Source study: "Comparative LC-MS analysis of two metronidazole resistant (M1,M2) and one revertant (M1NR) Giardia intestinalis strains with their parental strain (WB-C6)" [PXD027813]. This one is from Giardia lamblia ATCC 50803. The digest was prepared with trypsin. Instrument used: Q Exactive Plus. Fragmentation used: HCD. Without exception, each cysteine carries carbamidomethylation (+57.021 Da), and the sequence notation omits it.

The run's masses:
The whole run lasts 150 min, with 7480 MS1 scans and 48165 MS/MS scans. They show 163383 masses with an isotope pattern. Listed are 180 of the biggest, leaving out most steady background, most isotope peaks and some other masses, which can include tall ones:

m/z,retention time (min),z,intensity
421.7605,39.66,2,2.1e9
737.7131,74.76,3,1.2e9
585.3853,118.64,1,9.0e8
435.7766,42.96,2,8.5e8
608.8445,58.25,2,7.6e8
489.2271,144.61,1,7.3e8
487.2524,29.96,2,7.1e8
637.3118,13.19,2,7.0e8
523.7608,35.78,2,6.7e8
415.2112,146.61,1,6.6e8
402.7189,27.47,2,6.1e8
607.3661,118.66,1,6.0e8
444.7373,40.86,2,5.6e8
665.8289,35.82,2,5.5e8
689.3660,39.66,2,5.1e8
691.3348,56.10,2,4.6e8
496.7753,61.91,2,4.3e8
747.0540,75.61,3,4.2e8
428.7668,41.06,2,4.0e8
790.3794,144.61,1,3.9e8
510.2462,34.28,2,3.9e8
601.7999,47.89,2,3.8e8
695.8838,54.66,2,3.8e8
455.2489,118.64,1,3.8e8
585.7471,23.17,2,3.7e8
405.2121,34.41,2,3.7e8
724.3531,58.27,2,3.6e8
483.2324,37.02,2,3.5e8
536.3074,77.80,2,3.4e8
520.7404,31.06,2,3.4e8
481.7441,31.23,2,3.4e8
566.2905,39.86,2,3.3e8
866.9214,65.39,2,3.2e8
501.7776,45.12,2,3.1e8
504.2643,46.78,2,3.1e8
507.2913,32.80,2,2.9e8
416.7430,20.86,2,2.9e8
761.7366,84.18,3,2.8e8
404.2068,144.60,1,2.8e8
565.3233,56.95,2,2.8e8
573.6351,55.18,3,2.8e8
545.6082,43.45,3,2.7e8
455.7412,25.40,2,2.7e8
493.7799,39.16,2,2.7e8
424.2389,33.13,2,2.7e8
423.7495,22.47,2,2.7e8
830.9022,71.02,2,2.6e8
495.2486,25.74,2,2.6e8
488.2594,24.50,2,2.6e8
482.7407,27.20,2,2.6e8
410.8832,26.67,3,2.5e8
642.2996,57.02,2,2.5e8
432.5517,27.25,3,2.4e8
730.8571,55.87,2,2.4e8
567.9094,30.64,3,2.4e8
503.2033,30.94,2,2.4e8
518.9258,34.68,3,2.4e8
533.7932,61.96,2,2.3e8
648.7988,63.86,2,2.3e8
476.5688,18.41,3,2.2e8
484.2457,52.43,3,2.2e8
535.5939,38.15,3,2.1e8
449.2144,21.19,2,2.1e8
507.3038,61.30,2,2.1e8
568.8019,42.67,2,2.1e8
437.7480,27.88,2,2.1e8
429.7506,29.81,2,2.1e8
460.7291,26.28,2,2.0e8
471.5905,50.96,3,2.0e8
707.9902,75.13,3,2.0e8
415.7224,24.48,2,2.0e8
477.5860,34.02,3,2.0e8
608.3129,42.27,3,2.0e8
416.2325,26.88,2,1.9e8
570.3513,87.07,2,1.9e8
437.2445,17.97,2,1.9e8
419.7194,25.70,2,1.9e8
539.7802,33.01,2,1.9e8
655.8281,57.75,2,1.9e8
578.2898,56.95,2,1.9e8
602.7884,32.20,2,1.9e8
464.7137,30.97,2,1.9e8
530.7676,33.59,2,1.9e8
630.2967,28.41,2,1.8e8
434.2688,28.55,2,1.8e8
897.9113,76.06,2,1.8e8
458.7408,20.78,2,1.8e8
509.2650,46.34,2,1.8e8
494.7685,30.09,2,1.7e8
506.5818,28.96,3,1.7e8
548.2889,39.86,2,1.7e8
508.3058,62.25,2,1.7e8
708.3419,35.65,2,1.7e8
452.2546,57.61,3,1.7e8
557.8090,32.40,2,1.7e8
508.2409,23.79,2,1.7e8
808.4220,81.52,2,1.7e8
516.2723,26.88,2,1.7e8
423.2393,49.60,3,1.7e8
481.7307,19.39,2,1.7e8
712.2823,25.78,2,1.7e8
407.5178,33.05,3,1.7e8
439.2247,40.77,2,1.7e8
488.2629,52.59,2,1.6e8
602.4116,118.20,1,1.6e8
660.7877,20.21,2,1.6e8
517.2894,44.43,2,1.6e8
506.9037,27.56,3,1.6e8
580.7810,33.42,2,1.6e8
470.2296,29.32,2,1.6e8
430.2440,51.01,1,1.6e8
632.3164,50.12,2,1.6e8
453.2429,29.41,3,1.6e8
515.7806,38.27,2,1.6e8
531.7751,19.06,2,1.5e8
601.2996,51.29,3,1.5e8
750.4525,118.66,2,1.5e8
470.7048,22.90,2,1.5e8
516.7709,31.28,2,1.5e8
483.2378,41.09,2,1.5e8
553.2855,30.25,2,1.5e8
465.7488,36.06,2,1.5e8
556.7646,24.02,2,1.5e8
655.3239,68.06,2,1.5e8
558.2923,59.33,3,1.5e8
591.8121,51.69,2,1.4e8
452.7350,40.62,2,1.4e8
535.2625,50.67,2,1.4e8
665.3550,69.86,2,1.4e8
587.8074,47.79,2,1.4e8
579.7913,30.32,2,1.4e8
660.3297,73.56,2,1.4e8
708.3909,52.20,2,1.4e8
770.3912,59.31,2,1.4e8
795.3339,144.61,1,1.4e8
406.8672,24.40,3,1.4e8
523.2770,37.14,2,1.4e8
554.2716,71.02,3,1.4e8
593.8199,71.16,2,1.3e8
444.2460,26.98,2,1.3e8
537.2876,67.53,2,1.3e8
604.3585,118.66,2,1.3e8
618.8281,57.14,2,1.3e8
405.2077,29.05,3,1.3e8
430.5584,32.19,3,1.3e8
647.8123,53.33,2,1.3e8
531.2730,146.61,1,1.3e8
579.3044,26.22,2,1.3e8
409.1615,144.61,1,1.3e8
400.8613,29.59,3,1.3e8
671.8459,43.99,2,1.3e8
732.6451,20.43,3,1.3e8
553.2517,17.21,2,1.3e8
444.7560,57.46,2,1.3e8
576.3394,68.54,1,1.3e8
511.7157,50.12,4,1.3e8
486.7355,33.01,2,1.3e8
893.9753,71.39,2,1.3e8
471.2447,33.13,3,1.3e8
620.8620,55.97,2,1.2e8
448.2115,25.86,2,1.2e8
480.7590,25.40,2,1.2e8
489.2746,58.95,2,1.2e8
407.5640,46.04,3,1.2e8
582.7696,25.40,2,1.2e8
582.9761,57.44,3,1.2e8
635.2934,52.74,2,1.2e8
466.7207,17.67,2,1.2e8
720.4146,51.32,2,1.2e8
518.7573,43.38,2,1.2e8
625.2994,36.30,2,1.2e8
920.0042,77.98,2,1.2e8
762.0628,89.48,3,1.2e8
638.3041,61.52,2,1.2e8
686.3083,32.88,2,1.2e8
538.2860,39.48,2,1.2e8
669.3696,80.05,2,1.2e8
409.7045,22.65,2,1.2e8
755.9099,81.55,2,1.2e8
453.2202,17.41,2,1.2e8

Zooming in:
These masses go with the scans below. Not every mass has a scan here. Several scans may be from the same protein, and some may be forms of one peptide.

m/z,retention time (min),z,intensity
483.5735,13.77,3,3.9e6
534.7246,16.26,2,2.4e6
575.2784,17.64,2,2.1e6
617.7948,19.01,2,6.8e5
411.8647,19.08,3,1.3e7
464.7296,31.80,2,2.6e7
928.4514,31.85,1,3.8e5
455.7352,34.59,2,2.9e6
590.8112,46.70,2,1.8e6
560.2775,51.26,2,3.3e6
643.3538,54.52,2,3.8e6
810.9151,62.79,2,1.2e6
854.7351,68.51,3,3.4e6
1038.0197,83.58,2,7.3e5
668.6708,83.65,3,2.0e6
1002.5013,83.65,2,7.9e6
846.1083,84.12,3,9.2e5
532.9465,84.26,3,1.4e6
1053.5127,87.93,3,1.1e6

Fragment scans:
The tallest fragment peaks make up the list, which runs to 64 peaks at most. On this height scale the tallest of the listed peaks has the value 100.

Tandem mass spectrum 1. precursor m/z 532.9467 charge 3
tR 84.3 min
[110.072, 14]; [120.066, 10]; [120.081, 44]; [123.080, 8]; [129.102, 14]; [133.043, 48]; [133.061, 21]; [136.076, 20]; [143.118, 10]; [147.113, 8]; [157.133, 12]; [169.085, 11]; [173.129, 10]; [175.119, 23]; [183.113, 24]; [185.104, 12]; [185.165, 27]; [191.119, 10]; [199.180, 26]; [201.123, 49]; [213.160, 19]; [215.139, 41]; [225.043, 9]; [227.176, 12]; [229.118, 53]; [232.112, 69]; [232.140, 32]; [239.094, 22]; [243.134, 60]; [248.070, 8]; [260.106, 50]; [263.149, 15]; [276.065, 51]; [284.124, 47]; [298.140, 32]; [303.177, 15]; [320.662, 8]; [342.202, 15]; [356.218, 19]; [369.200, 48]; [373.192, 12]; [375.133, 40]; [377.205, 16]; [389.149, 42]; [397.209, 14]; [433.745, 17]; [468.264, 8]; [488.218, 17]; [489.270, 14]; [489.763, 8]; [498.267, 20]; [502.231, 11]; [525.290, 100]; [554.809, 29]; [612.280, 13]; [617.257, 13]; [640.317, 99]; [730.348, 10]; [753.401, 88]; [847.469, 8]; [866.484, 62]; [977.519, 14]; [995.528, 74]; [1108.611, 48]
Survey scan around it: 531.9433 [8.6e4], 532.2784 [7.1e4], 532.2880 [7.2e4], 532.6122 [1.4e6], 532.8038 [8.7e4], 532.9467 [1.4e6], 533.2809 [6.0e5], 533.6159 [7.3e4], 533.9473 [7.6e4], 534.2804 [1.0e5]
Peptide candidates:
* IDCVIELLDGVHGR isolated at M+1 (99%)
What each peak is:
[110.072, 14] immonium H; [120.066, 10] ?; [120.081, 44] ?; [123.080, 8] ?; [129.102, 14] ?; [133.043, 48] immonium C(cam); [133.061, 21] ?; [136.076, 20] ?; [143.118, 10] ?; [147.113, 8] ?; [157.133, 12] ?; [169.085, 11] ?; [173.129, 10] ?; [175.119, 23] y_1; [183.113, 24] ?; [185.104, 12] y_3^2; [185.165, 27] VI-CO internal; [191.119, 10] ?; [199.180, 26] LL-CO internal; [201.123, 49] a_2; [213.160, 19] VI internal; [215.139, 41] IE-CO internal; [225.043, 9] ?; [227.176, 12] LL internal; [229.118, 53] b_2; [232.112, 69] CV-CO internal; [232.140, 32] y_2; [239.094, 22] ?; [243.134, 60] IE internal; [248.070, 8] DC-CO internal; [260.106, 50] CV internal; [263.149, 15] y_5^2; [276.065, 51] DC internal; [284.124, 47] ?; [298.140, 32] ?; [303.177, 15] ?; [320.662, 8] y_6^2; [342.202, 15] VIE internal; [356.218, 19] IEL internal; [369.200, 48] y_3; [373.192, 12] CVI internal; [375.133, 40] DCV internal; [377.205, 16] y_7^2; [389.149, 42] b_3; [397.209, 14] ?; [433.745, 17] y_8^2; [468.264, 8] y_4; [488.218, 17] b_4; [489.270, 14] ?; [489.763, 8] ?; [498.267, 20] y_9^2; [502.231, 11] CVIE internal; [525.290, 100] y_5; [554.809, 29] y_10^2; [612.280, 13] ?; [617.257, 13] ?; [640.317, 99] y_6; [730.348, 10] b_6; [753.401, 88] y_7; [847.469, 8] ?; [866.484, 62] y_8; [977.519, 14] y_9-H2O; [995.528, 74] y_9; [1108.611, 48] y_10

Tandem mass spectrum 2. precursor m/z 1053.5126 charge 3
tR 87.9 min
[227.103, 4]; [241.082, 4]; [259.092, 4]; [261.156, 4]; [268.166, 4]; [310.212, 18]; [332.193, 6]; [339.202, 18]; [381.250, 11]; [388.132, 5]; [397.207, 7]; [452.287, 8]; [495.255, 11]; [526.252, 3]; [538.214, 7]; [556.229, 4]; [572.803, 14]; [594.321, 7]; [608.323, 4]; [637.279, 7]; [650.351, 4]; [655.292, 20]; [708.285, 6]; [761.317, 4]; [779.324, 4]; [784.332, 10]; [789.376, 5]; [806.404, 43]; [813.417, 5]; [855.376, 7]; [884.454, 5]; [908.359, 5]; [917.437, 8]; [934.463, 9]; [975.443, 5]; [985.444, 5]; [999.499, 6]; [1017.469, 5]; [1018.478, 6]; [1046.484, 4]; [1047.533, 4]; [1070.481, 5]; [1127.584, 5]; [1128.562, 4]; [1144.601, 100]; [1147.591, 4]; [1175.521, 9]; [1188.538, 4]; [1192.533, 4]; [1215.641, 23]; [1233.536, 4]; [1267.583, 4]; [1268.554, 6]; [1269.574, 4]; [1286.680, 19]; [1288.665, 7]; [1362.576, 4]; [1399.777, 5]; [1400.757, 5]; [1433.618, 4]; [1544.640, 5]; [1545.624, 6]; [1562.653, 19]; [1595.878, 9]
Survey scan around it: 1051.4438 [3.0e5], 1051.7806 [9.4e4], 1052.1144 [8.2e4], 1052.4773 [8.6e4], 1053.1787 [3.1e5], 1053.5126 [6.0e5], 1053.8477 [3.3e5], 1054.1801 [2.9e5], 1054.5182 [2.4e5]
Peptide candidates:
* EEEPAVEANTYEAEPVLAAPIQPDVYANK isolated at M+1 (99%)
What each peak is:
[227.103, 4] EP internal; [241.082, 4] b_2-H2O; [259.092, 4] b_2; [261.156, 4] y_2; [268.166, 4] PAV internal; [310.212, 18] PVL internal; [332.193, 6] y_3; [339.202, 18] PIQ internal; [381.250, 11] PVLA internal; [388.132, 5] b_3; [397.207, 7] EPAV internal; [452.287, 8] PVLAA internal; [495.255, 11] y_4; [526.252, 3] ?; [538.214, 7] b_5-H2O; [556.229, 4] b_5; [572.803, 14] y_10^2; [594.321, 7] y_5; [608.323, 4] y_11^2; [637.279, 7] b_6-H2O; [650.351, 4] PIQPDV internal; [655.292, 20] b_6; [708.285, 6] ?; [761.317, 4] ?; [779.324, 4] ?; [784.332, 10] b_7; [789.376, 5] y_7-NH3; [806.404, 43] y_7; [813.417, 5] ?; [855.376, 7] b_8; [884.454, 5] ?; [908.359, 5] ?; [917.437, 8] y_8-NH3; [934.463, 9] y_8; [975.443, 5] ?; [985.444, 5] ?; [999.499, 6] ?; [1017.469, 5] ?; [1018.478, 6] ?; [1046.484, 4] ?; [1047.533, 4] y_9; [1070.481, 5] b_10; [1127.584, 5] y_10-NH3; [1128.562, 4] ?; [1144.601, 100] y_10; [1147.591, 4] ?; [1175.521, 9] ?; [1188.538, 4] ?; [1192.533, 4] ?; [1215.641, 23] y_11; [1233.536, 4] b_11; [1267.583, 4] ?; [1268.554, 6] ?; [1269.574, 4] ?; [1286.680, 19] y_12; [1288.665, 7] ?; [1362.576, 4] b_12; [1399.777, 5] y_13; [1400.757, 5] ?; [1433.618, 4] b_13; [1544.640, 5] b_14-H2O; [1545.624, 6] b_14-NH3; [1562.653, 19] b_14; [1595.878, 9] y_15

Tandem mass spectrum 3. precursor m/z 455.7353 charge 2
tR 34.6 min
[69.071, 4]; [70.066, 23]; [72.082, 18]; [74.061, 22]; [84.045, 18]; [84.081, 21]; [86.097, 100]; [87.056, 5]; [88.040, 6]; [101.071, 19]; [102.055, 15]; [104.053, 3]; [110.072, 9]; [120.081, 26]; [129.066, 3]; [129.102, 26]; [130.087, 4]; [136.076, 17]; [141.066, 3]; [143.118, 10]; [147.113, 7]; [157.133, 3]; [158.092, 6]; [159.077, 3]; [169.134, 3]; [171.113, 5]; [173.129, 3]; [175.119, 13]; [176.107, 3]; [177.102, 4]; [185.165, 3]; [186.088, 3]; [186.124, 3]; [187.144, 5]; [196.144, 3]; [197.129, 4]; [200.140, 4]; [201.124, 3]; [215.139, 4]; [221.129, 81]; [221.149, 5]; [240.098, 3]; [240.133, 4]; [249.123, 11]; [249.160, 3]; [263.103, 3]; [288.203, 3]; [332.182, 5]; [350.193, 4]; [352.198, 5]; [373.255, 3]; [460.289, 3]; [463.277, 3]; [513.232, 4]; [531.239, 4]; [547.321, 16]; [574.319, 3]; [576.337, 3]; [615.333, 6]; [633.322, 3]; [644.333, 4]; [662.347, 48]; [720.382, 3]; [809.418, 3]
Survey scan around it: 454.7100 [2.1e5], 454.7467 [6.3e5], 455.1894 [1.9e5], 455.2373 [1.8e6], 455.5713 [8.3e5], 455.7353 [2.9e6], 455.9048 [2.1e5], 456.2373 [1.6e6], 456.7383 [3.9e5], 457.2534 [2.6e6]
Peptide candidates:
* TFDSSVVR (99%)
What each peak is:
[69.071, 4] ?; [70.066, 23] ?; [72.082, 18] immonium V; [74.061, 22] a_1; [84.045, 18] ?; [84.081, 21] ?; [86.097, 100] ?; [87.056, 5] ?; [88.040, 6] immonium D; [101.071, 19] ?; [102.055, 15] ?; [104.053, 3] ?; [110.072, 9] ?; [120.081, 26] immonium F; [129.066, 3] ?; [129.102, 26] ?; [130.087, 4] ?; [136.076, 17] ?; [141.066, 3] ?; [143.118, 10] ?; [147.113, 7] ?; [157.133, 3] ?; [158.092, 6] y_1-NH3; [159.077, 3] ?; [169.134, 3] ?; [171.113, 5] ?; [173.129, 3] ?; [175.119, 13] y_1; [176.107, 3] ?; [177.102, 4] ?; [185.165, 3] ?; [186.088, 3] ?; [186.124, 3] ?; [187.144, 5] ?; [196.144, 3] ?; [197.129, 4] ?; [200.140, 4] ?; [201.124, 3] ?; [215.139, 4] ?; [221.129, 81] a_2; [221.149, 5] ?; [240.098, 3] ?; [240.133, 4] ?; [249.123, 11] b_2; [249.160, 3] ?; [263.103, 3] ?; [288.203, 3] ?; [332.182, 5] ?; [350.193, 4] ?; [352.198, 5] ?; [373.255, 3] y_3; [460.289, 3] y_4; [463.277, 3] ?; [513.232, 4] ?; [531.239, 4] ?; [547.321, 16] y_5; [574.319, 3] ?; [576.337, 3] ?; [615.333, 6] ?; [633.322, 3] ?; [644.333, 4] y_6-H2O; [662.347, 48] y_6; [720.382, 3] ?; [809.418, 3] y_7

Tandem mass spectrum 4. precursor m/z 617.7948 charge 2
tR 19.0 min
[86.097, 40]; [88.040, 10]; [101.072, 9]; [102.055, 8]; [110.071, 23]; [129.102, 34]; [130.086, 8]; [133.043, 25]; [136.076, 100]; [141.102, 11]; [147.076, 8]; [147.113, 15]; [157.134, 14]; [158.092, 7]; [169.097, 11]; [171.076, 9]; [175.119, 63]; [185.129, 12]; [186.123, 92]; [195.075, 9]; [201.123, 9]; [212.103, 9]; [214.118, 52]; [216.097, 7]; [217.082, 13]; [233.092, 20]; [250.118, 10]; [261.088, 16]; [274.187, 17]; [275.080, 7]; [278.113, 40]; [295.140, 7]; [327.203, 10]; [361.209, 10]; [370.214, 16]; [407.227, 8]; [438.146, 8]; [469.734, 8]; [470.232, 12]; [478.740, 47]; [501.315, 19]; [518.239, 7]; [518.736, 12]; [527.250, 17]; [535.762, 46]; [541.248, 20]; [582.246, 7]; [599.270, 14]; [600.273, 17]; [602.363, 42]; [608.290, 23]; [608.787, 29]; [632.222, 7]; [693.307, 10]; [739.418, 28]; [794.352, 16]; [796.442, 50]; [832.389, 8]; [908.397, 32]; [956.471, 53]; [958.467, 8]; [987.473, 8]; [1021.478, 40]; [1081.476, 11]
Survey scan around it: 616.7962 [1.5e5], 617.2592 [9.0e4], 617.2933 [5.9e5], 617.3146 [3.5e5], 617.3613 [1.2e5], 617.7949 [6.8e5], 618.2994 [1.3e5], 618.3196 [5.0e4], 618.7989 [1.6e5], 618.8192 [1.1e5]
Peptide candidates:
* YNCGHTNIVR isolated at M+1 (99%)
What each peak is:
[86.097, 40] immonium L/I; [88.040, 10] ?; [101.072, 9] ?; [102.055, 8] ?; [110.071, 23] immonium H; [129.102, 34] ?; [130.086, 8] ?; [133.043, 25] immonium C(cam); [136.076, 100] immonium Y; [141.102, 11] ?; [147.076, 8] ?; [147.113, 15] ?; [157.134, 14] ?; [158.092, 7] y_1-NH3; [169.097, 11] ?; [171.076, 9] ?; [175.119, 63] y_1; [185.129, 12] ?; [186.123, 92] ?; [195.075, 9] ?; [201.123, 9] ?; [212.103, 9] ?; [214.118, 52] ?; [216.097, 7] TN internal; [217.082, 13] ?; [233.092, 20] ?; [250.118, 10] a_2; [261.088, 16] b_2-NH3; [274.187, 17] y_2; [275.080, 7] NC internal; [278.113, 40] b_2; [295.140, 7] ?; [327.203, 10] NIV internal; [361.209, 10] y_6-H2O^2; [370.214, 16] y_6^2; [407.227, 8] ?; [438.146, 8] b_3; [469.734, 8] y_8-H2O^2; [470.232, 12] y_8-H2O^2 isotope; [478.740, 47] y_8^2; [501.315, 19] y_4; [518.239, 7] ?; [518.736, 12] ?; [527.250, 17] y_9-NH3^2; [535.762, 46] y_9^2; [541.248, 20] ?; [582.246, 7] ?; [599.270, 14] ?; [600.273, 17] ?; [602.363, 42] y_5; [608.290, 23] p-H2O^2; [608.787, 29] p-H2O^2 isotope; [632.222, 7] b_5; [693.307, 10] ?; [739.418, 28] y_6; [794.352, 16] ?; [796.442, 50] y_7; [832.389, 8] ?; [908.397, 32] ?; [956.471, 53] y_8; [958.467, 8] ?; [987.473, 8] ?; [1021.478, 40] ?; [1081.476, 11] ?

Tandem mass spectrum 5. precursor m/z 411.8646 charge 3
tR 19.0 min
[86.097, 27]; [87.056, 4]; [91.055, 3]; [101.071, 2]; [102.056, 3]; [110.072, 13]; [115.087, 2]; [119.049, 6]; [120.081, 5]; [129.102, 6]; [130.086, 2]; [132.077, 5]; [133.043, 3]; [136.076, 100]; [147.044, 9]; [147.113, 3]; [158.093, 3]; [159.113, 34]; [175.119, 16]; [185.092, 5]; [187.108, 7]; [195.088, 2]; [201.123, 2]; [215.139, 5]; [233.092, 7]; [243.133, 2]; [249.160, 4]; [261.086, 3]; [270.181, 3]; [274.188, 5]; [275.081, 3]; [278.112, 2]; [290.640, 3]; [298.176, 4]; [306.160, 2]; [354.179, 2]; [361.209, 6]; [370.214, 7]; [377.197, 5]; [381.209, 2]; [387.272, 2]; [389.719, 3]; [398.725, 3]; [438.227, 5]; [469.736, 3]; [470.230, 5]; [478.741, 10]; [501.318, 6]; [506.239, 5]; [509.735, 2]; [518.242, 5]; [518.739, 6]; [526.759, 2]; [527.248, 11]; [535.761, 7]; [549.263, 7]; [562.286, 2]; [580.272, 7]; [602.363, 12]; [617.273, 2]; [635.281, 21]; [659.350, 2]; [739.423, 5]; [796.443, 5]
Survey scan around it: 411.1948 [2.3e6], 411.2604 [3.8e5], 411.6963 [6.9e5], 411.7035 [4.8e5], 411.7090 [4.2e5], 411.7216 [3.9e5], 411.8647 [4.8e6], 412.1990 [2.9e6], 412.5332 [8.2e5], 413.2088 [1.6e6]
Peptide candidates:
* YNCGHTNIVR (99%)
What each peak is:
[86.097, 27] immonium L/I; [87.056, 4] immonium N; [91.055, 3] ?; [101.071, 2] ?; [102.056, 3] ?; [110.072, 13] immonium H; [115.087, 2] ?; [119.049, 6] ?; [120.081, 5] ?; [129.102, 6] ?; [130.086, 2] ?; [132.077, 5] ?; [133.043, 3] immonium C(cam); [136.076, 100] immonium Y; [147.044, 9] ?; [147.113, 3] ?; [158.093, 3] y_1-NH3; [159.113, 34] ?; [175.119, 16] y_1; [185.092, 5] ?; [187.108, 7] ?; [195.088, 2] GH internal; [201.123, 2] ?; [215.139, 5] ?; [233.092, 7] ?; [243.133, 2] ?; [249.160, 4] ?; [261.086, 3] b_2-NH3; [270.181, 3] ?; [274.188, 5] y_2; [275.081, 3] NC internal; [278.112, 2] b_2; [290.640, 3] ?; [298.176, 4] ?; [306.160, 2] ?; [354.179, 2] ?; [361.209, 6] y_6-H2O^2; [370.214, 7] y_6^2; [377.197, 5] ?; [381.209, 2] ?; [387.272, 2] y_3; [389.719, 3] y_7-H2O^2; [398.725, 3] y_7^2; [438.227, 5] ?; [469.736, 3] y_8-H2O^2; [470.230, 5] y_8-NH3^2; [478.741, 10] y_8^2; [501.318, 6] y_4; [506.239, 5] ?; [509.735, 2] ?; [518.242, 5] ?; [518.739, 6] ?; [526.759, 2] y_9-H2O^2; [527.248, 11] y_9-NH3^2; [535.761, 7] y_9^2; [549.263, 7] ?; [562.286, 2] ?; [580.272, 7] ?; [602.363, 12] y_5; [617.273, 2] ?; [635.281, 21] ?; [659.350, 2] ?; [739.423, 5] y_6; [796.443, 5] y_7

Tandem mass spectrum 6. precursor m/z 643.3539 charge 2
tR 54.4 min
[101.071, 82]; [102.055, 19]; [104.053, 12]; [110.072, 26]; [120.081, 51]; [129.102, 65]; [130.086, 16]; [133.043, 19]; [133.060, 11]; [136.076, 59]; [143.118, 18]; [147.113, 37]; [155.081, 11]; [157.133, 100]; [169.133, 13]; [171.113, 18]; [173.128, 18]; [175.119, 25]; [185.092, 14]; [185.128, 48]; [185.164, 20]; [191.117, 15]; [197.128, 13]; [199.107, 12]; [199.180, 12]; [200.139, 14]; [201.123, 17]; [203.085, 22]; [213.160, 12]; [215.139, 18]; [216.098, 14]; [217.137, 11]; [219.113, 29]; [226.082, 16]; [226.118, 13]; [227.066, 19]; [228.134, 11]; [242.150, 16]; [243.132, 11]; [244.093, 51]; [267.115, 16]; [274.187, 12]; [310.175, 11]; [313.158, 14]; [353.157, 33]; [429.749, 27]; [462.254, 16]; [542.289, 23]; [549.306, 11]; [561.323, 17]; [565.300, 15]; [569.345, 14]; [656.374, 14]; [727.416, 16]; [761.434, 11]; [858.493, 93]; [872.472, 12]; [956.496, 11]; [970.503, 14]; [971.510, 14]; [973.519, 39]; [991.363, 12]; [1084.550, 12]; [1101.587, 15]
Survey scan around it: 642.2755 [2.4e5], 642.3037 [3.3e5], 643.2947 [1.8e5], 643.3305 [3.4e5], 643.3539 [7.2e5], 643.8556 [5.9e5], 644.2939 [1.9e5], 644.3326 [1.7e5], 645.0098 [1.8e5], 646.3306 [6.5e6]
Peptide candidates:
* ALQDPSLVESVK (99%)
What each peak is:
[101.071, 82] immonium Q; [102.055, 19] immonium E; [104.053, 12] ?; [110.072, 26] ?; [120.081, 51] ?; [129.102, 65] y_1-H2O; [130.086, 16] y_1-NH3; [133.043, 19] ?; [133.060, 11] ?; [136.076, 59] ?; [143.118, 18] ?; [147.113, 37] y_1; [155.081, 11] ?; [157.133, 100] a_2; [169.133, 13] ?; [171.113, 18] ?; [173.128, 18] ?; [175.119, 25] ?; [185.092, 14] ?; [185.128, 48] b_2; [185.164, 20] ?; [191.117, 15] ?; [197.128, 13] ?; [199.107, 12] ?; [199.180, 12] ?; [200.139, 14] ?; [201.123, 17] ?; [203.085, 22] ?; [213.160, 12] ?; [215.139, 18] ?; [216.098, 14] ?; [217.137, 11] ?; [219.113, 29] ?; [226.082, 16] ?; [226.118, 13] ?; [227.066, 19] ?; [228.134, 11] ?; [242.150, 16] ?; [243.132, 11] ?; [244.093, 51] ?; [267.115, 16] ?; [274.187, 12] ?; [310.175, 11] ?; [313.158, 14] ?; [353.157, 33] ?; [429.749, 27] y_8^2; [462.254, 16] y_4; [542.289, 23] y_10-H2O^2; [549.306, 11] ?; [561.323, 17] y_5; [565.300, 15] ?; [569.345, 14] ?; [656.374, 14] ?; [727.416, 16] ?; [761.434, 11] y_7; [858.493, 93] y_8; [872.472, 12] ?; [956.496, 11] y_9-NH3; [970.503, 14] ?; [971.510, 14] ?; [973.519, 39] y_9; [991.363, 12] ?; [1084.550, 12] y_10-NH3; [1101.587, 15] y_10

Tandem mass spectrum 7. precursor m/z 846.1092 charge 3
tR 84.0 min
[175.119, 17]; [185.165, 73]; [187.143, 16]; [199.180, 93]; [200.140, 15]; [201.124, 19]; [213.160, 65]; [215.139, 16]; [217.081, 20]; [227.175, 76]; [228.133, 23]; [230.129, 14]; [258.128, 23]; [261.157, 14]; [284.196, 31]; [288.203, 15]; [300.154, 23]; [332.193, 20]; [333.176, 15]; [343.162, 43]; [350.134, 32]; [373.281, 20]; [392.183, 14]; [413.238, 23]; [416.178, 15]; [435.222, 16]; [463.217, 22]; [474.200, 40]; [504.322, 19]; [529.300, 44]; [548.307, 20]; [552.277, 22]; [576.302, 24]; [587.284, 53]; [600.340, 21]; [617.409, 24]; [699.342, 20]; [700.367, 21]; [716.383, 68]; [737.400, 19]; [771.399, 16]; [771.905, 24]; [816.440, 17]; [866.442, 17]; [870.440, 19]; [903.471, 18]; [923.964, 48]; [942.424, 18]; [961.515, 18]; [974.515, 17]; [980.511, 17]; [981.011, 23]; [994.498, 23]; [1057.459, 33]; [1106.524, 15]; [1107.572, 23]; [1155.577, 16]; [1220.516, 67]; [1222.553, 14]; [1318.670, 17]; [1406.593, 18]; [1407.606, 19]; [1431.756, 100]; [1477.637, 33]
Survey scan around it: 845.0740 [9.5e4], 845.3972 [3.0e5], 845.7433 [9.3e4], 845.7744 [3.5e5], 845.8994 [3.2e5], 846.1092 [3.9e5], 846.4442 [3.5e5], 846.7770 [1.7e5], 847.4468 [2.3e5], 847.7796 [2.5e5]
Peptide candidates:
* LLADYISEAQPNLLQEHAPVGEK isolated at M+1 (99%)
What each peak is:
[175.119, 17] ?; [185.165, 73] ?; [187.143, 16] ?; [199.180, 93] a_2; [200.140, 15] ?; [201.124, 19] ?; [213.160, 65] ?; [215.139, 16] ?; [217.081, 20] ?; [227.175, 76] b_2; [228.133, 23] ?; [230.129, 14] ?; [258.128, 23] ?; [261.157, 14] ?; [284.196, 31] ?; [288.203, 15] ?; [300.154, 23] LAD internal; [332.193, 20] ?; [333.176, 15] y_3; [343.162, 43] ?; [350.134, 32] ADY internal; [373.281, 20] ?; [392.183, 14] DYI internal; [413.238, 23] b_4; [416.178, 15] SEAQ internal; [435.222, 16] ?; [463.217, 22] LADY internal; [474.200, 40] ?; [504.322, 19] ?; [529.300, 44] y_5; [548.307, 20] a_5; [552.277, 22] ?; [576.302, 24] b_5; [587.284, 53] ?; [600.340, 21] y_6; [617.409, 24] ?; [699.342, 20] ?; [700.367, 21] ?; [716.383, 68] y_13^2; [737.400, 19] y_7; [771.399, 16] y_14-H2O^2; [771.905, 24] y_14-NH3^2; [816.440, 17] ?; [866.442, 17] y_8; [870.440, 19] ?; [903.471, 18] ?; [923.964, 48] y_17^2; [942.424, 18] ?; [961.515, 18] ?; [974.515, 17] ?; [980.511, 17] y_18^2; [981.011, 23] y_18^2 isotope; [994.498, 23] y_9; [1057.459, 33] ?; [1106.524, 15] ?; [1107.572, 23] y_10; [1155.577, 16] ?; [1220.516, 67] ?; [1222.553, 14] ?; [1318.670, 17] ?; [1406.593, 18] ?; [1407.606, 19] ?; [1431.756, 100] y_13; [1477.637, 33] ?

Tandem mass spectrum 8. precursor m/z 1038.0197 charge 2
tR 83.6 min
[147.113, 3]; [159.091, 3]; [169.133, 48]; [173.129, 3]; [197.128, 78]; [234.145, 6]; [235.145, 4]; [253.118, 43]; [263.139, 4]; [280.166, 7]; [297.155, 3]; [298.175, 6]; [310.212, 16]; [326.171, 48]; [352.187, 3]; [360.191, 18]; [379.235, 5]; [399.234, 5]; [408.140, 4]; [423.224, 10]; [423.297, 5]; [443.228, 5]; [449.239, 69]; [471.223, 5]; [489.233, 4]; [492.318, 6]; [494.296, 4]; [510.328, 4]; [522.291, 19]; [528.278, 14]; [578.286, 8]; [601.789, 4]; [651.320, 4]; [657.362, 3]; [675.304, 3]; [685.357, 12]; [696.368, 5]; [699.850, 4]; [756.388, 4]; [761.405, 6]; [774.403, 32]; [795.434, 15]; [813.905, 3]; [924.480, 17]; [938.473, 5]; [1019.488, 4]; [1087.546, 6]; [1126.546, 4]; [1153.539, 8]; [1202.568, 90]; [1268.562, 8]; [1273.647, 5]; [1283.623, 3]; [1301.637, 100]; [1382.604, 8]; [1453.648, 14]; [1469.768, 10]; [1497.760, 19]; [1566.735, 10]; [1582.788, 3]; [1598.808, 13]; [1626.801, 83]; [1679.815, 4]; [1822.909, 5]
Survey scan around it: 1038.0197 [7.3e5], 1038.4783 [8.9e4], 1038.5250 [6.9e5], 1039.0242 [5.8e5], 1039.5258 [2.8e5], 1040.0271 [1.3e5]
Peptide candidates:
* RLEEPAVEYDVPVEPVYA (99%)
What each peak is:
[147.113, 3] ?; [159.091, 3] ?; [169.133, 48] VP-CO internal; [173.129, 3] ?; [197.128, 78] VP internal; [234.145, 6] ?; [235.145, 4] VY-CO internal; [253.118, 43] y_2; [263.139, 4] VY internal; [280.166, 7] ?; [297.155, 3] ?; [298.175, 6] ?; [310.212, 16] ?; [326.171, 48] PVE internal; [352.187, 3] y_3; [360.191, 18] PVY internal; [379.235, 5] ?; [399.234, 5] b_3; [408.140, 4] EYD internal; [423.224, 10] PVEP internal; [423.297, 5] ?; [443.228, 5] ?; [449.239, 69] y_4; [471.223, 5] ?; [489.233, 4] EPVY internal; [492.318, 6] ?; [494.296, 4] ?; [510.328, 4] ?; [522.291, 19] PVEPV internal; [528.278, 14] b_4; [578.286, 8] y_5; [601.789, 4] b_10^2; [651.320, 4] b_11^2; [657.362, 3] ?; [675.304, 3] PAVEYD internal; [685.357, 12] PVEPVY internal; [696.368, 5] b_6; [699.850, 4] b_12^2; [756.388, 4] y_7-H2O; [761.405, 6] ?; [774.403, 32] y_7; [795.434, 15] b_7; [813.905, 3] b_14^2; [924.480, 17] b_8; [938.473, 5] ?; [1019.488, 4] ?; [1087.546, 6] b_9; [1126.546, 4] ?; [1153.539, 8] ?; [1202.568, 90] b_10; [1268.562, 8] ?; [1273.647, 5] a_11; [1283.623, 3] b_11-H2O; [1301.637, 100] b_11; [1382.604, 8] ?; [1453.648, 14] ?; [1469.768, 10] a_13; [1497.760, 19] b_13; [1566.735, 10] ?; [1582.788, 3] ?; [1598.808, 13] a_14; [1626.801, 83] b_14; [1679.815, 4] ?; [1822.909, 5] b_16

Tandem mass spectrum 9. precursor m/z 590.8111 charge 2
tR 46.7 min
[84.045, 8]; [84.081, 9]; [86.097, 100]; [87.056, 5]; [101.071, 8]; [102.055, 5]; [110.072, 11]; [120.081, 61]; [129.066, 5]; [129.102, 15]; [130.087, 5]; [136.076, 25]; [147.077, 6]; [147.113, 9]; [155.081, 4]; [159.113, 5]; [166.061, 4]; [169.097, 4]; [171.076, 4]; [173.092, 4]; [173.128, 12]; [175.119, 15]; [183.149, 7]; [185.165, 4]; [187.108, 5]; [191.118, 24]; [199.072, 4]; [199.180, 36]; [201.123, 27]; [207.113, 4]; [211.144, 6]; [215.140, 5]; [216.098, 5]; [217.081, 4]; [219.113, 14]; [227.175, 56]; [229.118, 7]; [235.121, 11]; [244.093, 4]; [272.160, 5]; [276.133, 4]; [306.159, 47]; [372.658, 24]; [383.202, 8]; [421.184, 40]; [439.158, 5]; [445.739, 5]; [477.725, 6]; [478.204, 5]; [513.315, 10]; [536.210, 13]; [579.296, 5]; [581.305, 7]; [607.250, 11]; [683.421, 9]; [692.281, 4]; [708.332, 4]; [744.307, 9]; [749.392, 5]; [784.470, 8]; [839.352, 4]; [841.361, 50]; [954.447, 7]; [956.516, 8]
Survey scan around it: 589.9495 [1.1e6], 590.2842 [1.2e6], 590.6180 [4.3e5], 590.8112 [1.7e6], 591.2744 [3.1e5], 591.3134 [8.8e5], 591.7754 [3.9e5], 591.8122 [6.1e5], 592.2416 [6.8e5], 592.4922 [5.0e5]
Peptide candidates:
* LLLPHEGDMR (99%)
What each peak is:
[84.045, 8] immonium E-H2O; [84.081, 9] ?; [86.097, 100] immonium L/I; [87.056, 5] ?; [101.071, 8] ?; [102.055, 5] immonium E; [110.072, 11] immonium H; [120.081, 61] ?; [129.066, 5] ?; [129.102, 15] ?; [130.087, 5] ?; [136.076, 25] ?; [147.077, 6] ?; [147.113, 9] ?; [155.081, 4] ?; [159.113, 5] ?; [166.061, 4] ?; [169.097, 4] ?; [171.076, 4] ?; [173.092, 4] ?; [173.128, 12] ?; [175.119, 15] y_1; [183.149, 7] LP-CO internal; [185.165, 4] ?; [187.108, 5] ?; [191.118, 24] ?; [199.072, 4] ?; [199.180, 36] a_2; [201.123, 27] ?; [207.113, 4] ?; [211.144, 6] LP internal; [215.140, 5] ?; [216.098, 5] ?; [217.081, 4] ?; [219.113, 14] ?; [227.175, 56] b_2; [229.118, 7] ?; [235.121, 11] ?; [244.093, 4] ?; [272.160, 5] ?; [276.133, 4] ?; [306.159, 47] y_2; [372.658, 24] y_6^2; [383.202, 8] ?; [421.184, 40] y_3; [439.158, 5] HEGD internal; [445.739, 5] ?; [477.725, 6] y_8^2; [478.204, 5] y_4; [513.315, 10] ?; [536.210, 13] PHEGD internal; [579.296, 5] ?; [581.305, 7] ?; [607.250, 11] y_5; [683.421, 9] ?; [692.281, 4] ?; [708.332, 4] ?; [744.307, 9] y_6; [749.392, 5] ?; [784.470, 8] ?; [839.352, 4] ?; [841.361, 50] y_7; [954.447, 7] y_8; [956.516, 8] ?

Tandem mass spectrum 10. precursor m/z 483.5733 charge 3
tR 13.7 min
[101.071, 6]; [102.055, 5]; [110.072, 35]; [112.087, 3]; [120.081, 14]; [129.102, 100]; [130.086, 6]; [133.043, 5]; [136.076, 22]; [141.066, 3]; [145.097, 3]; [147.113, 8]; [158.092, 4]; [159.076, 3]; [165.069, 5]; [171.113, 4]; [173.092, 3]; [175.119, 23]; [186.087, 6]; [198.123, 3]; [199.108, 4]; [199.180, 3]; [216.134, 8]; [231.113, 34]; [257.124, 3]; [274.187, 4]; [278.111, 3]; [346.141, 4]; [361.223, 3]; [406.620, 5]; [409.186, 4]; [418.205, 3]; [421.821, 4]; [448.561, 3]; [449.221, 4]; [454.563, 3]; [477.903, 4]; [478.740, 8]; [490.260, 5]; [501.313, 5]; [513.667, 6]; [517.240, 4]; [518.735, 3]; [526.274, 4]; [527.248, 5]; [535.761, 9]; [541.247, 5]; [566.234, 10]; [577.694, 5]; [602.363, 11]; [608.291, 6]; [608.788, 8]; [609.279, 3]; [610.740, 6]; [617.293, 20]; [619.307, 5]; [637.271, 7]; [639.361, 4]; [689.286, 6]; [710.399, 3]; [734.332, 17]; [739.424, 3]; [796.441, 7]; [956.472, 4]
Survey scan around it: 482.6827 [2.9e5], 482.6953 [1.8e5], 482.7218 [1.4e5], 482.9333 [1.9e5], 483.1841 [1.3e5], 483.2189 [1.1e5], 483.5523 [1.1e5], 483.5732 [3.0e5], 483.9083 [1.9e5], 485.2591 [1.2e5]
Relative to scan 5, the neutral mass is about 215.13 Da heavier. The peaks in common include that scan's y_1, y_2, y_4, y_5, y_6, y_7, y_8^2 and y_9^2.
Peptide candidates:
* SKYNCGHTNIVR (99%)
What each peak is:
[101.071, 6] ?; [102.055, 5] ?; [110.072, 35] immonium H; [112.087, 3] immonium R-NH3; [120.081, 14] ?; [129.102, 100] ?; [130.086, 6] ?; [133.043, 5] immonium C(cam); [136.076, 22] immonium Y; [141.066, 3] ?; [145.097, 3] ?; [147.113, 8] ?; [158.092, 4] y_1-NH3; [159.076, 3] ?; [165.069, 5] ?; [171.113, 4] ?; [173.092, 3] ?; [175.119, 23] y_1; [186.087, 6] ?; [198.123, 3] b_2-H2O; [199.108, 4] b_2-NH3; [199.180, 3] ?; [216.134, 8] b_2; [231.113, 34] ?; [257.124, 3] ?; [274.187, 4] y_2; [278.111, 3] ?; [346.141, 4] ?; [361.223, 3] ?; [406.620, 5] ?; [409.186, 4] ?; [418.205, 3] ?; [421.821, 4] ?; [448.561, 3] ?; [449.221, 4] ?; [454.563, 3] y_11^3; [477.903, 4] p-NH3^3; [478.740, 8] y_8^2; [490.260, 5] ?; [501.313, 5] y_4; [513.667, 6] ?; [517.240, 4] ?; [518.735, 3] ?; [526.274, 4] ?; [527.248, 5] y_9-NH3^2; [535.761, 9] y_9^2; [541.247, 5] ?; [566.234, 10] ?; [577.694, 5] ?; [602.363, 11] y_5; [608.291, 6] y_10-H2O^2; [608.788, 8] y_10-H2O^2 isotope; [609.279, 3] ?; [610.740, 6] ?; [617.293, 20] y_10^2; [619.307, 5] ?; [637.271, 7] ?; [639.361, 4] ?; [689.286, 6] ?; [710.399, 3] ?; [734.332, 17] ?; [739.424, 3] y_6; [796.441, 7] y_7; [956.472, 4] y_8

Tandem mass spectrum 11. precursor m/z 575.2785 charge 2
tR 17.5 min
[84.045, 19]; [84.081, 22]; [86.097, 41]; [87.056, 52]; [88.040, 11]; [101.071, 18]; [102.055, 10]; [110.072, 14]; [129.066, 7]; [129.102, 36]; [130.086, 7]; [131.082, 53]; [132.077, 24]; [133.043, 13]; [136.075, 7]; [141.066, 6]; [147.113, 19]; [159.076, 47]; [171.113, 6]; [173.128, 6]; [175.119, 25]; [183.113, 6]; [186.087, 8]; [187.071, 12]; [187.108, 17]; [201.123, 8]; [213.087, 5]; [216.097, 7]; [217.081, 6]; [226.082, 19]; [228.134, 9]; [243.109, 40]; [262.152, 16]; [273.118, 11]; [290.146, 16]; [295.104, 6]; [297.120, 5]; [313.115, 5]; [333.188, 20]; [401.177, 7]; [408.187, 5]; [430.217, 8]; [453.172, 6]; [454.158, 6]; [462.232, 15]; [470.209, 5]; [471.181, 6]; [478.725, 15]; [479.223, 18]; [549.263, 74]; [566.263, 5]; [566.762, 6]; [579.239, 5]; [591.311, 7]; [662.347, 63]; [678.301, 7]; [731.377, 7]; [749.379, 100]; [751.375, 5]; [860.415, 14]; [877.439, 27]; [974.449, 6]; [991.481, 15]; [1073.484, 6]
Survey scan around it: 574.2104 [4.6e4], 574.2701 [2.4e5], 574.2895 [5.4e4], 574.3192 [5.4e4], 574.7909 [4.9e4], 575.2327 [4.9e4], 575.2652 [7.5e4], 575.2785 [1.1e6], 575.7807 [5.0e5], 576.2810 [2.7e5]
Peptide candidates:
* SANQSLSEASR (99%)
What each peak is:
[84.045, 19] immonium E-H2O; [84.081, 22] ?; [86.097, 41] immonium L/I; [87.056, 52] immonium N; [88.040, 11] ?; [101.071, 18] immonium Q; [102.055, 10] immonium E; [110.072, 14] ?; [129.066, 7] ?; [129.102, 36] ?; [130.086, 7] ?; [131.082, 53] a_2; [132.077, 24] ?; [133.043, 13] ?; [136.075, 7] ?; [141.066, 6] b_2-H2O; [147.113, 19] ?; [159.076, 47] b_2; [171.113, 6] ?; [173.128, 6] SL-CO internal; [175.119, 25] y_1; [183.113, 6] SL-H2O internal; [186.087, 8] AN internal; [187.071, 12] ?; [187.108, 17] ?; [201.123, 8] SL internal; [213.087, 5] ?; [216.097, 7] QS internal; [217.081, 6] SE internal; [226.082, 19] ?; [228.134, 9] ?; [243.109, 40] NQ internal; [262.152, 16] y_2; [273.118, 11] b_3; [290.146, 16] ?; [295.104, 6] ?; [297.120, 5] ?; [313.115, 5] ?; [333.188, 20] y_3; [401.177, 7] b_4; [408.187, 5] ?; [430.217, 8] y_8-H2O^2; [453.172, 6] ?; [454.158, 6] ?; [462.232, 15] y_4; [470.209, 5] ?; [471.181, 6] b_5-NH3; [478.725, 15] ?; [479.223, 18] ?; [549.263, 74] y_5; [566.263, 5] ?; [566.762, 6] p-NH3^2; [579.239, 5] ?; [591.311, 7] ?; [662.347, 63] y_6; [678.301, 7] ?; [731.377, 7] ?; [749.379, 100] y_7; [751.375, 5] ?; [860.415, 14] y_8-NH3; [877.439, 27] y_8; [974.449, 6] y_9-NH3; [991.481, 15] y_9; [1073.484, 6] ?

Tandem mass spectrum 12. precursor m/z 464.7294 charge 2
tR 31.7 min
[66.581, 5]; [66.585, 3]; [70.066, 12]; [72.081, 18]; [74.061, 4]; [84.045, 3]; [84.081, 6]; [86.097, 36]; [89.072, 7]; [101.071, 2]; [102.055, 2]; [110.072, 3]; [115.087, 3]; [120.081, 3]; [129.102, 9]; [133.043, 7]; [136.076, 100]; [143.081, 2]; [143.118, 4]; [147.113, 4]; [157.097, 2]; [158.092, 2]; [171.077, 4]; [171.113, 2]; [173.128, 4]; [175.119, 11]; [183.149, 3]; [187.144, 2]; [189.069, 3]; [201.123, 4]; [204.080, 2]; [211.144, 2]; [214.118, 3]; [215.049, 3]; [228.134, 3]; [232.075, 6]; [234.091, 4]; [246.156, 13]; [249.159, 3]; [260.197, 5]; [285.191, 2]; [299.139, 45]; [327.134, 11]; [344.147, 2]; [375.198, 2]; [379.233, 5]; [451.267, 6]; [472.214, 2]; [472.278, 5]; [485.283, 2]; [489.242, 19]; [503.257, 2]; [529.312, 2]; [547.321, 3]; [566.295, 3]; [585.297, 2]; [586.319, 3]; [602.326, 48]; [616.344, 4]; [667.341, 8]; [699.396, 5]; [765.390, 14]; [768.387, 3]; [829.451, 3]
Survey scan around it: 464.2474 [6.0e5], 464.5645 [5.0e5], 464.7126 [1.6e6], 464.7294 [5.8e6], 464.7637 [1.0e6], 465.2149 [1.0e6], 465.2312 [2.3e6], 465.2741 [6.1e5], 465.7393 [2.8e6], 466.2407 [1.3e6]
Peptide candidates:
* YYINEAR (99%)
What each peak is:
[66.581, 5] ?; [66.585, 3] ?; [70.066, 12] ?; [72.081, 18] ?; [74.061, 4] ?; [84.045, 3] immonium E-H2O; [84.081, 6] ?; [86.097, 36] immonium L/I; [89.072, 7] ?; [101.071, 2] ?; [102.055, 2] immonium E; [110.072, 3] ?; [115.087, 3] ?; [120.081, 3] ?; [129.102, 9] ?; [133.043, 7] ?; [136.076, 100] immonium Y; [143.081, 2] ?; [143.118, 4] ?; [147.113, 4] ?; [157.097, 2] ?; [158.092, 2] y_1-NH3; [171.077, 4] ?; [171.113, 2] ?; [173.128, 4] ?; [175.119, 11] y_1; [183.149, 3] ?; [187.144, 2] ?; [189.069, 3] ?; [201.123, 4] ?; [204.080, 2] ?; [211.144, 2] ?; [214.118, 3] ?; [215.049, 3] ?; [228.134, 3] IN internal; [232.075, 6] ?; [234.091, 4] ?; [246.156, 13] y_2; [249.159, 3] ?; [260.197, 5] ?; [285.191, 2] ?; [299.139, 45] a_2; [327.134, 11] b_2; [344.147, 2] ?; [375.198, 2] y_3; [379.233, 5] ?; [451.267, 6] ?; [472.214, 2] y_4-NH3; [472.278, 5] ?; [485.283, 2] ?; [489.242, 19] y_4; [503.257, 2] ?; [529.312, 2] ?; [547.321, 3] ?; [566.295, 3] ?; [585.297, 2] y_5-NH3; [586.319, 3] ?; [602.326, 48] y_5; [616.344, 4] ?; [667.341, 8] ?; [699.396, 5] ?; [765.390, 14] y_6; [768.387, 3] ?; [829.451, 3] ?

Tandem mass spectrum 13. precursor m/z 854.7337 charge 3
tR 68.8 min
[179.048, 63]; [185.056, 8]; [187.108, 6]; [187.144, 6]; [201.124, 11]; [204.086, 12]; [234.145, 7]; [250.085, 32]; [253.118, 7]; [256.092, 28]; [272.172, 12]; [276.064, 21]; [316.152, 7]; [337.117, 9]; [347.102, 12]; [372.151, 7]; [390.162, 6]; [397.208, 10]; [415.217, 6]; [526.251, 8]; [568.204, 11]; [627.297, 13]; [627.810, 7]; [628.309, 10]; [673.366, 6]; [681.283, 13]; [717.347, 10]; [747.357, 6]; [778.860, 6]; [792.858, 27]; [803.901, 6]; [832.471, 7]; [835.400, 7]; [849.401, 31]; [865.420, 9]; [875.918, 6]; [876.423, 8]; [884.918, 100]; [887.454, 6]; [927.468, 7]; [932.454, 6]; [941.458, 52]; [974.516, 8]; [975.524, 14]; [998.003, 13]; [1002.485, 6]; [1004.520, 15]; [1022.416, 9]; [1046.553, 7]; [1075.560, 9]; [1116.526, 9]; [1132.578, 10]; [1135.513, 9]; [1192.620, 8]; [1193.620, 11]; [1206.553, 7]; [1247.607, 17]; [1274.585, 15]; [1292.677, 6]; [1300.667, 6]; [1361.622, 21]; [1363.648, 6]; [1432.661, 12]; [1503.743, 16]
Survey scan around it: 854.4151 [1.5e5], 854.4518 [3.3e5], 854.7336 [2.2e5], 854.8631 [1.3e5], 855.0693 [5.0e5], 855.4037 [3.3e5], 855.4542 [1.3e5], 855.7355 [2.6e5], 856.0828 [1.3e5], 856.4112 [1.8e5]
Peptide candidates:
* ISAHSVSQVDRDECIAILSGSSAC (90%)
What each peak is:
[179.048, 63] y_1; [185.056, 8] ?; [187.108, 6] SV internal; [187.144, 6] ?; [201.124, 11] b_2; [204.086, 12] ?; [234.145, 7] ?; [250.085, 32] y_2; [253.118, 7] ?; [256.092, 28] ?; [272.172, 12] ?; [276.064, 21] ?; [316.152, 7] ?; [337.117, 9] y_3; [347.102, 12] ?; [372.151, 7] ?; [390.162, 6] ?; [397.208, 10] ?; [415.217, 6] ?; [526.251, 8] ?; [568.204, 11] y_6; [627.297, 13] ?; [627.810, 7] ?; [628.309, 10] ?; [673.366, 6] ?; [681.283, 13] y_7; [717.347, 10] ?; [747.357, 6] ?; [778.860, 6] ?; [792.858, 27] b_14^2; [803.901, 6] ?; [832.471, 7] ?; [835.400, 7] ?; [849.401, 31] b_15^2; [865.420, 9] ?; [875.918, 6] b_16-H2O^2; [876.423, 8] b_16-H2O^2 isotope; [884.918, 100] b_16^2; [887.454, 6] ?; [927.468, 7] ?; [932.454, 6] b_17-H2O^2; [941.458, 52] b_17^2; [974.516, 8] ?; [975.524, 14] ?; [998.003, 13] b_18^2; [1002.485, 6] ?; [1004.520, 15] ?; [1022.416, 9] ?; [1046.553, 7] ?; [1075.560, 9] ?; [1116.526, 9] ?; [1132.578, 10] ?; [1135.513, 9] ?; [1192.620, 8] ?; [1193.620, 11] ?; [1206.553, 7] ?; [1247.607, 17] ?; [1274.585, 15] ?; [1292.677, 6] ?; [1300.667, 6] ?; [1361.622, 21] ?; [1363.648, 6] ?; [1432.661, 12] ?; [1503.743, 16] ?

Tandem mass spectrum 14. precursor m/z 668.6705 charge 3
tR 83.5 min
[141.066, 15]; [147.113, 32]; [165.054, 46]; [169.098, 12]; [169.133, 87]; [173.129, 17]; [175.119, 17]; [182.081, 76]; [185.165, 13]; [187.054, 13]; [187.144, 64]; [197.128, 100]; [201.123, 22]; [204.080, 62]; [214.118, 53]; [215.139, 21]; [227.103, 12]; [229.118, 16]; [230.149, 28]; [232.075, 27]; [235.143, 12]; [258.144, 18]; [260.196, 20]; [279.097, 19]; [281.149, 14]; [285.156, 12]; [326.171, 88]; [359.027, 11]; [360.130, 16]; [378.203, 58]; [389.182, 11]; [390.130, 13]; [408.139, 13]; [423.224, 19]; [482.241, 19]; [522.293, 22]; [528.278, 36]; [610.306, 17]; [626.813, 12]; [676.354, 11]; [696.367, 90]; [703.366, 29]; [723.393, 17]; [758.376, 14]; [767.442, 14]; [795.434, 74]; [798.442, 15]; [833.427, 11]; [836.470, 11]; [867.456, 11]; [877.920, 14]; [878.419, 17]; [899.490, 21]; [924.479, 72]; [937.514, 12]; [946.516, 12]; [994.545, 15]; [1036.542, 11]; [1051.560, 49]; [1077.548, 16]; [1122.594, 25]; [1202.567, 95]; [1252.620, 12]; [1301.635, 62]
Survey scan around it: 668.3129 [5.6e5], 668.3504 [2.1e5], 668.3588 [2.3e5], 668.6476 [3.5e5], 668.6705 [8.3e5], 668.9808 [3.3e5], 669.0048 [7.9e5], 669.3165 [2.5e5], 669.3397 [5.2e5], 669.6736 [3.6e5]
Against scan 8, this peptide measures about 71.04 Da lighter. Recurring here: that scan's b_4, b_6, b_7, b_8, b_10 and b_11. Moved by the same mass: scan 8's y_2 to 182.08 (y_1 here), y_3 to 281.15 (y_2 here), y_4 to 378.20 (y_3 here), y_7 to 703.37 (y_6 here).
Peptide candidates:
* RLEEPAVEYDVPVEPVY (99%)
What each peak is:
[141.066, 15] ?; [147.113, 32] ?; [165.054, 46] ?; [169.098, 12] ?; [169.133, 87] ?; [173.129, 17] ?; [175.119, 17] ?; [182.081, 76] y_1; [185.165, 13] ?; [187.054, 13] ?; [187.144, 64] ?; [197.128, 100] ?; [201.123, 22] ?; [204.080, 62] ?; [214.118, 53] ?; [215.139, 21] ?; [227.103, 12] ?; [229.118, 16] ?; [230.149, 28] ?; [232.075, 27] ?; [235.143, 12] ?; [258.144, 18] ?; [260.196, 20] ?; [279.097, 19] ?; [281.149, 14] y_2; [285.156, 12] ?; [326.171, 88] PVE internal; [359.027, 11] ?; [360.130, 16] ?; [378.203, 58] y_3; [389.182, 11] ?; [390.130, 13] EYD-H2O internal; [408.139, 13] EYD internal; [423.224, 19] PVEP internal; [482.241, 19] ?; [522.293, 22] PVEPV internal; [528.278, 36] b_4; [610.306, 17] ?; [626.813, 12] ?; [676.354, 11] ?; [696.367, 90] b_6; [703.366, 29] y_6; [723.393, 17] ?; [758.376, 14] ?; [767.442, 14] a_7; [795.434, 74] b_7; [798.442, 15] ?; [833.427, 11] ?; [836.470, 11] ?; [867.456, 11] ?; [877.920, 14] ?; [878.419, 17] ?; [899.490, 21] ?; [924.479, 72] b_8; [937.514, 12] ?; [946.516, 12] ?; [994.545, 15] ?; [1036.542, 11] ?; [1051.560, 49] ?; [1077.548, 16] ?; [1122.594, 25] ?; [1202.567, 95] b_10; [1252.620, 12] ?; [1301.635, 62] b_11

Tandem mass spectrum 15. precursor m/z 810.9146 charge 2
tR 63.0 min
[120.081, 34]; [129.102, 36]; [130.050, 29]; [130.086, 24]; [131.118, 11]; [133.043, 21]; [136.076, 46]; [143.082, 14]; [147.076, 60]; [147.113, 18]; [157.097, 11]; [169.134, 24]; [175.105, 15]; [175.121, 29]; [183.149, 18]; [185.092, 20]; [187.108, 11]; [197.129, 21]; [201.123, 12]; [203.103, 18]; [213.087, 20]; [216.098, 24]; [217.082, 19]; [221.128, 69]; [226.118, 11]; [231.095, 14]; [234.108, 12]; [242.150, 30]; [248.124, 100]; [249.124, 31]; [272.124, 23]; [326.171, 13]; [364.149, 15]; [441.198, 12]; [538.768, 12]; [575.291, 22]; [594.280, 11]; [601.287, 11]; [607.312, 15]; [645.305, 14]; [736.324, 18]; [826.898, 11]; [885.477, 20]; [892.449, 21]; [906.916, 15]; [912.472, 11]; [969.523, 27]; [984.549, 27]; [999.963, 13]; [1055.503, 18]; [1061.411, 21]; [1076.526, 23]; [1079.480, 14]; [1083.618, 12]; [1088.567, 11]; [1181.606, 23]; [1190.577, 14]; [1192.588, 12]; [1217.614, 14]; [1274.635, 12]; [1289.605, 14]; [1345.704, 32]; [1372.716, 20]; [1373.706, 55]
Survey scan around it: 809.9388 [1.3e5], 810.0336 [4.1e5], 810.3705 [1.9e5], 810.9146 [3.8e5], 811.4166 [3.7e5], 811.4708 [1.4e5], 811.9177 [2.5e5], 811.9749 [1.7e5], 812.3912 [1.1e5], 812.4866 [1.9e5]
Compared with scan 3, the neutral mass is about 710.36 Da heavier. Shared peaks include scan 3's b_2. Moved by the same mass: scan 3's y_1 to 885.48 (y_8 here), y_3 to 1083.62 (y_10 here), y_6 to 1372.72 (y_13 here).
Peptide candidates:
* TFDSSVVRPVEGVTQ (99%)
What each peak is:
[120.081, 34] immonium F; [129.102, 36] ?; [130.050, 29] y_1-NH3; [130.086, 24] ?; [131.118, 11] ?; [133.043, 21] ?; [136.076, 46] ?; [143.082, 14] ?; [147.076, 60] y_1; [147.113, 18] ?; [157.097, 11] ?; [169.134, 24] ?; [175.105, 15] ?; [175.121, 29] ?; [183.149, 18] ?; [185.092, 20] ?; [187.108, 11] ?; [197.129, 21] ?; [201.123, 12] ?; [203.103, 18] ?; [213.087, 20] ?; [216.098, 24] ?; [217.082, 19] ?; [221.128, 69] a_2; [226.118, 11] ?; [231.095, 14] y_2-NH3; [234.108, 12] ?; [242.150, 30] ?; [248.124, 100] y_2; [249.124, 31] b_2; [272.124, 23] ?; [326.171, 13] PVE internal; [364.149, 15] b_3; [441.198, 12] ?; [538.768, 12] ?; [575.291, 22] ?; [594.280, 11] ?; [601.287, 11] ?; [607.312, 15] ?; [645.305, 14] ?; [736.324, 18] ?; [826.898, 11] ?; [885.477, 20] y_8; [892.449, 21] b_8; [906.916, 15] ?; [912.472, 11] ?; [969.523, 27] ?; [984.549, 27] y_9; [999.963, 13] ?; [1055.503, 18] ?; [1061.411, 21] ?; [1076.526, 23] ?; [1079.480, 14] ?; [1083.618, 12] y_10; [1088.567, 11] b_10; [1181.606, 23] ?; [1190.577, 14] ?; [1192.588, 12] ?; [1217.614, 14] b_11; [1274.635, 12] b_12; [1289.605, 14] ?; [1345.704, 32] a_13; [1372.716, 20] y_13; [1373.706, 55] b_13

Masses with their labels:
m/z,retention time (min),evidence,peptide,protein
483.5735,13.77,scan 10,SKYNCGHTNIVR,40S ribosomal protein S26 (A8BQZ7)
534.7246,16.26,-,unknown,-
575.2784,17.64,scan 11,SANQSLSEASR,Ankyrin repeat protein 1 (A8B4Q7)
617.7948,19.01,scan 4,YNCGHTNIVR isolated at M+1,40S ribosomal protein S26 (A8BQZ7)
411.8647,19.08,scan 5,YNCGHTNIVR,40S ribosomal protein S26 (A8BQZ7)
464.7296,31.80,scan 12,YYINEAR,"Kinase, NEK (A8BH18)"
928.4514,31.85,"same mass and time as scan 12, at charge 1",YYINEAR,"Kinase, NEK (A8BH18)"
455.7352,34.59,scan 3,TFDSSVVR,"Kinase, NEK (A8BH18)"
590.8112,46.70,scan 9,LLLPHEGDMR,"Kinase, NEK (A8BH18)"
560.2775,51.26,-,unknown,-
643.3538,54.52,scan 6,ALQDPSLVESVK,"Kinase, NEK (A8BH18)"
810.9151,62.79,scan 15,TFDSSVVRPVEGVTQ,"Kinase, NEK (A8BH18)"
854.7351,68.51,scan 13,ISAHSVSQVDRDECIAILSGSSAC,"Kinase, NEK (A8BH18)"
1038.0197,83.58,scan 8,RLEEPAVEYDVPVEPVYA,"Kinase, NEK (A8BH18)"
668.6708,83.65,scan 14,RLEEPAVEYDVPVEPVY,"Kinase, NEK (A8BH18)"
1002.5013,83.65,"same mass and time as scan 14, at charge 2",RLEEPAVEYDVPVEPVY,"Kinase, NEK (A8BH18)"
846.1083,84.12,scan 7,LLADYISEAQPNLLQEHAPVGEK isolated at M+1,Ankyrin repeat protein 1 (A8B4Q7)
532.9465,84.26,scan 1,IDCVIELLDGVHGR isolated at M+1,Ankyrin repeat protein 1 (A8B4Q7)
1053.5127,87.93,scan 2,EEEPAVEANTYEAEPVLAAPIQPDVYANK isolated at M+1,"Kinase, NEK (A8BH18)"

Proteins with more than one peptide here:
- Scans 1, 7 and 11: 3 peptides of Ankyrin repeat protein 1 (GL50803_0017586, A8B4Q7). These scans cover residues 142-155, 178-200 and 259-269 of its 480 residues.
- Scans 2, 3, 6, 8, 9, 12, 13, 14 and 15: 9 peptides of Kinase, NEK (GL50803_0011390, A8BH18). These scans cover residues 497-526, 545-588, 603-609, 732-741 and 754-777 of its 777 residues.
- Scans 4, 5 and 10: 2 peptides of 40S ribosomal protein S26 (GL50803_0017364, A8BQZ7). These scans cover residues 11-22 of its 109 residues.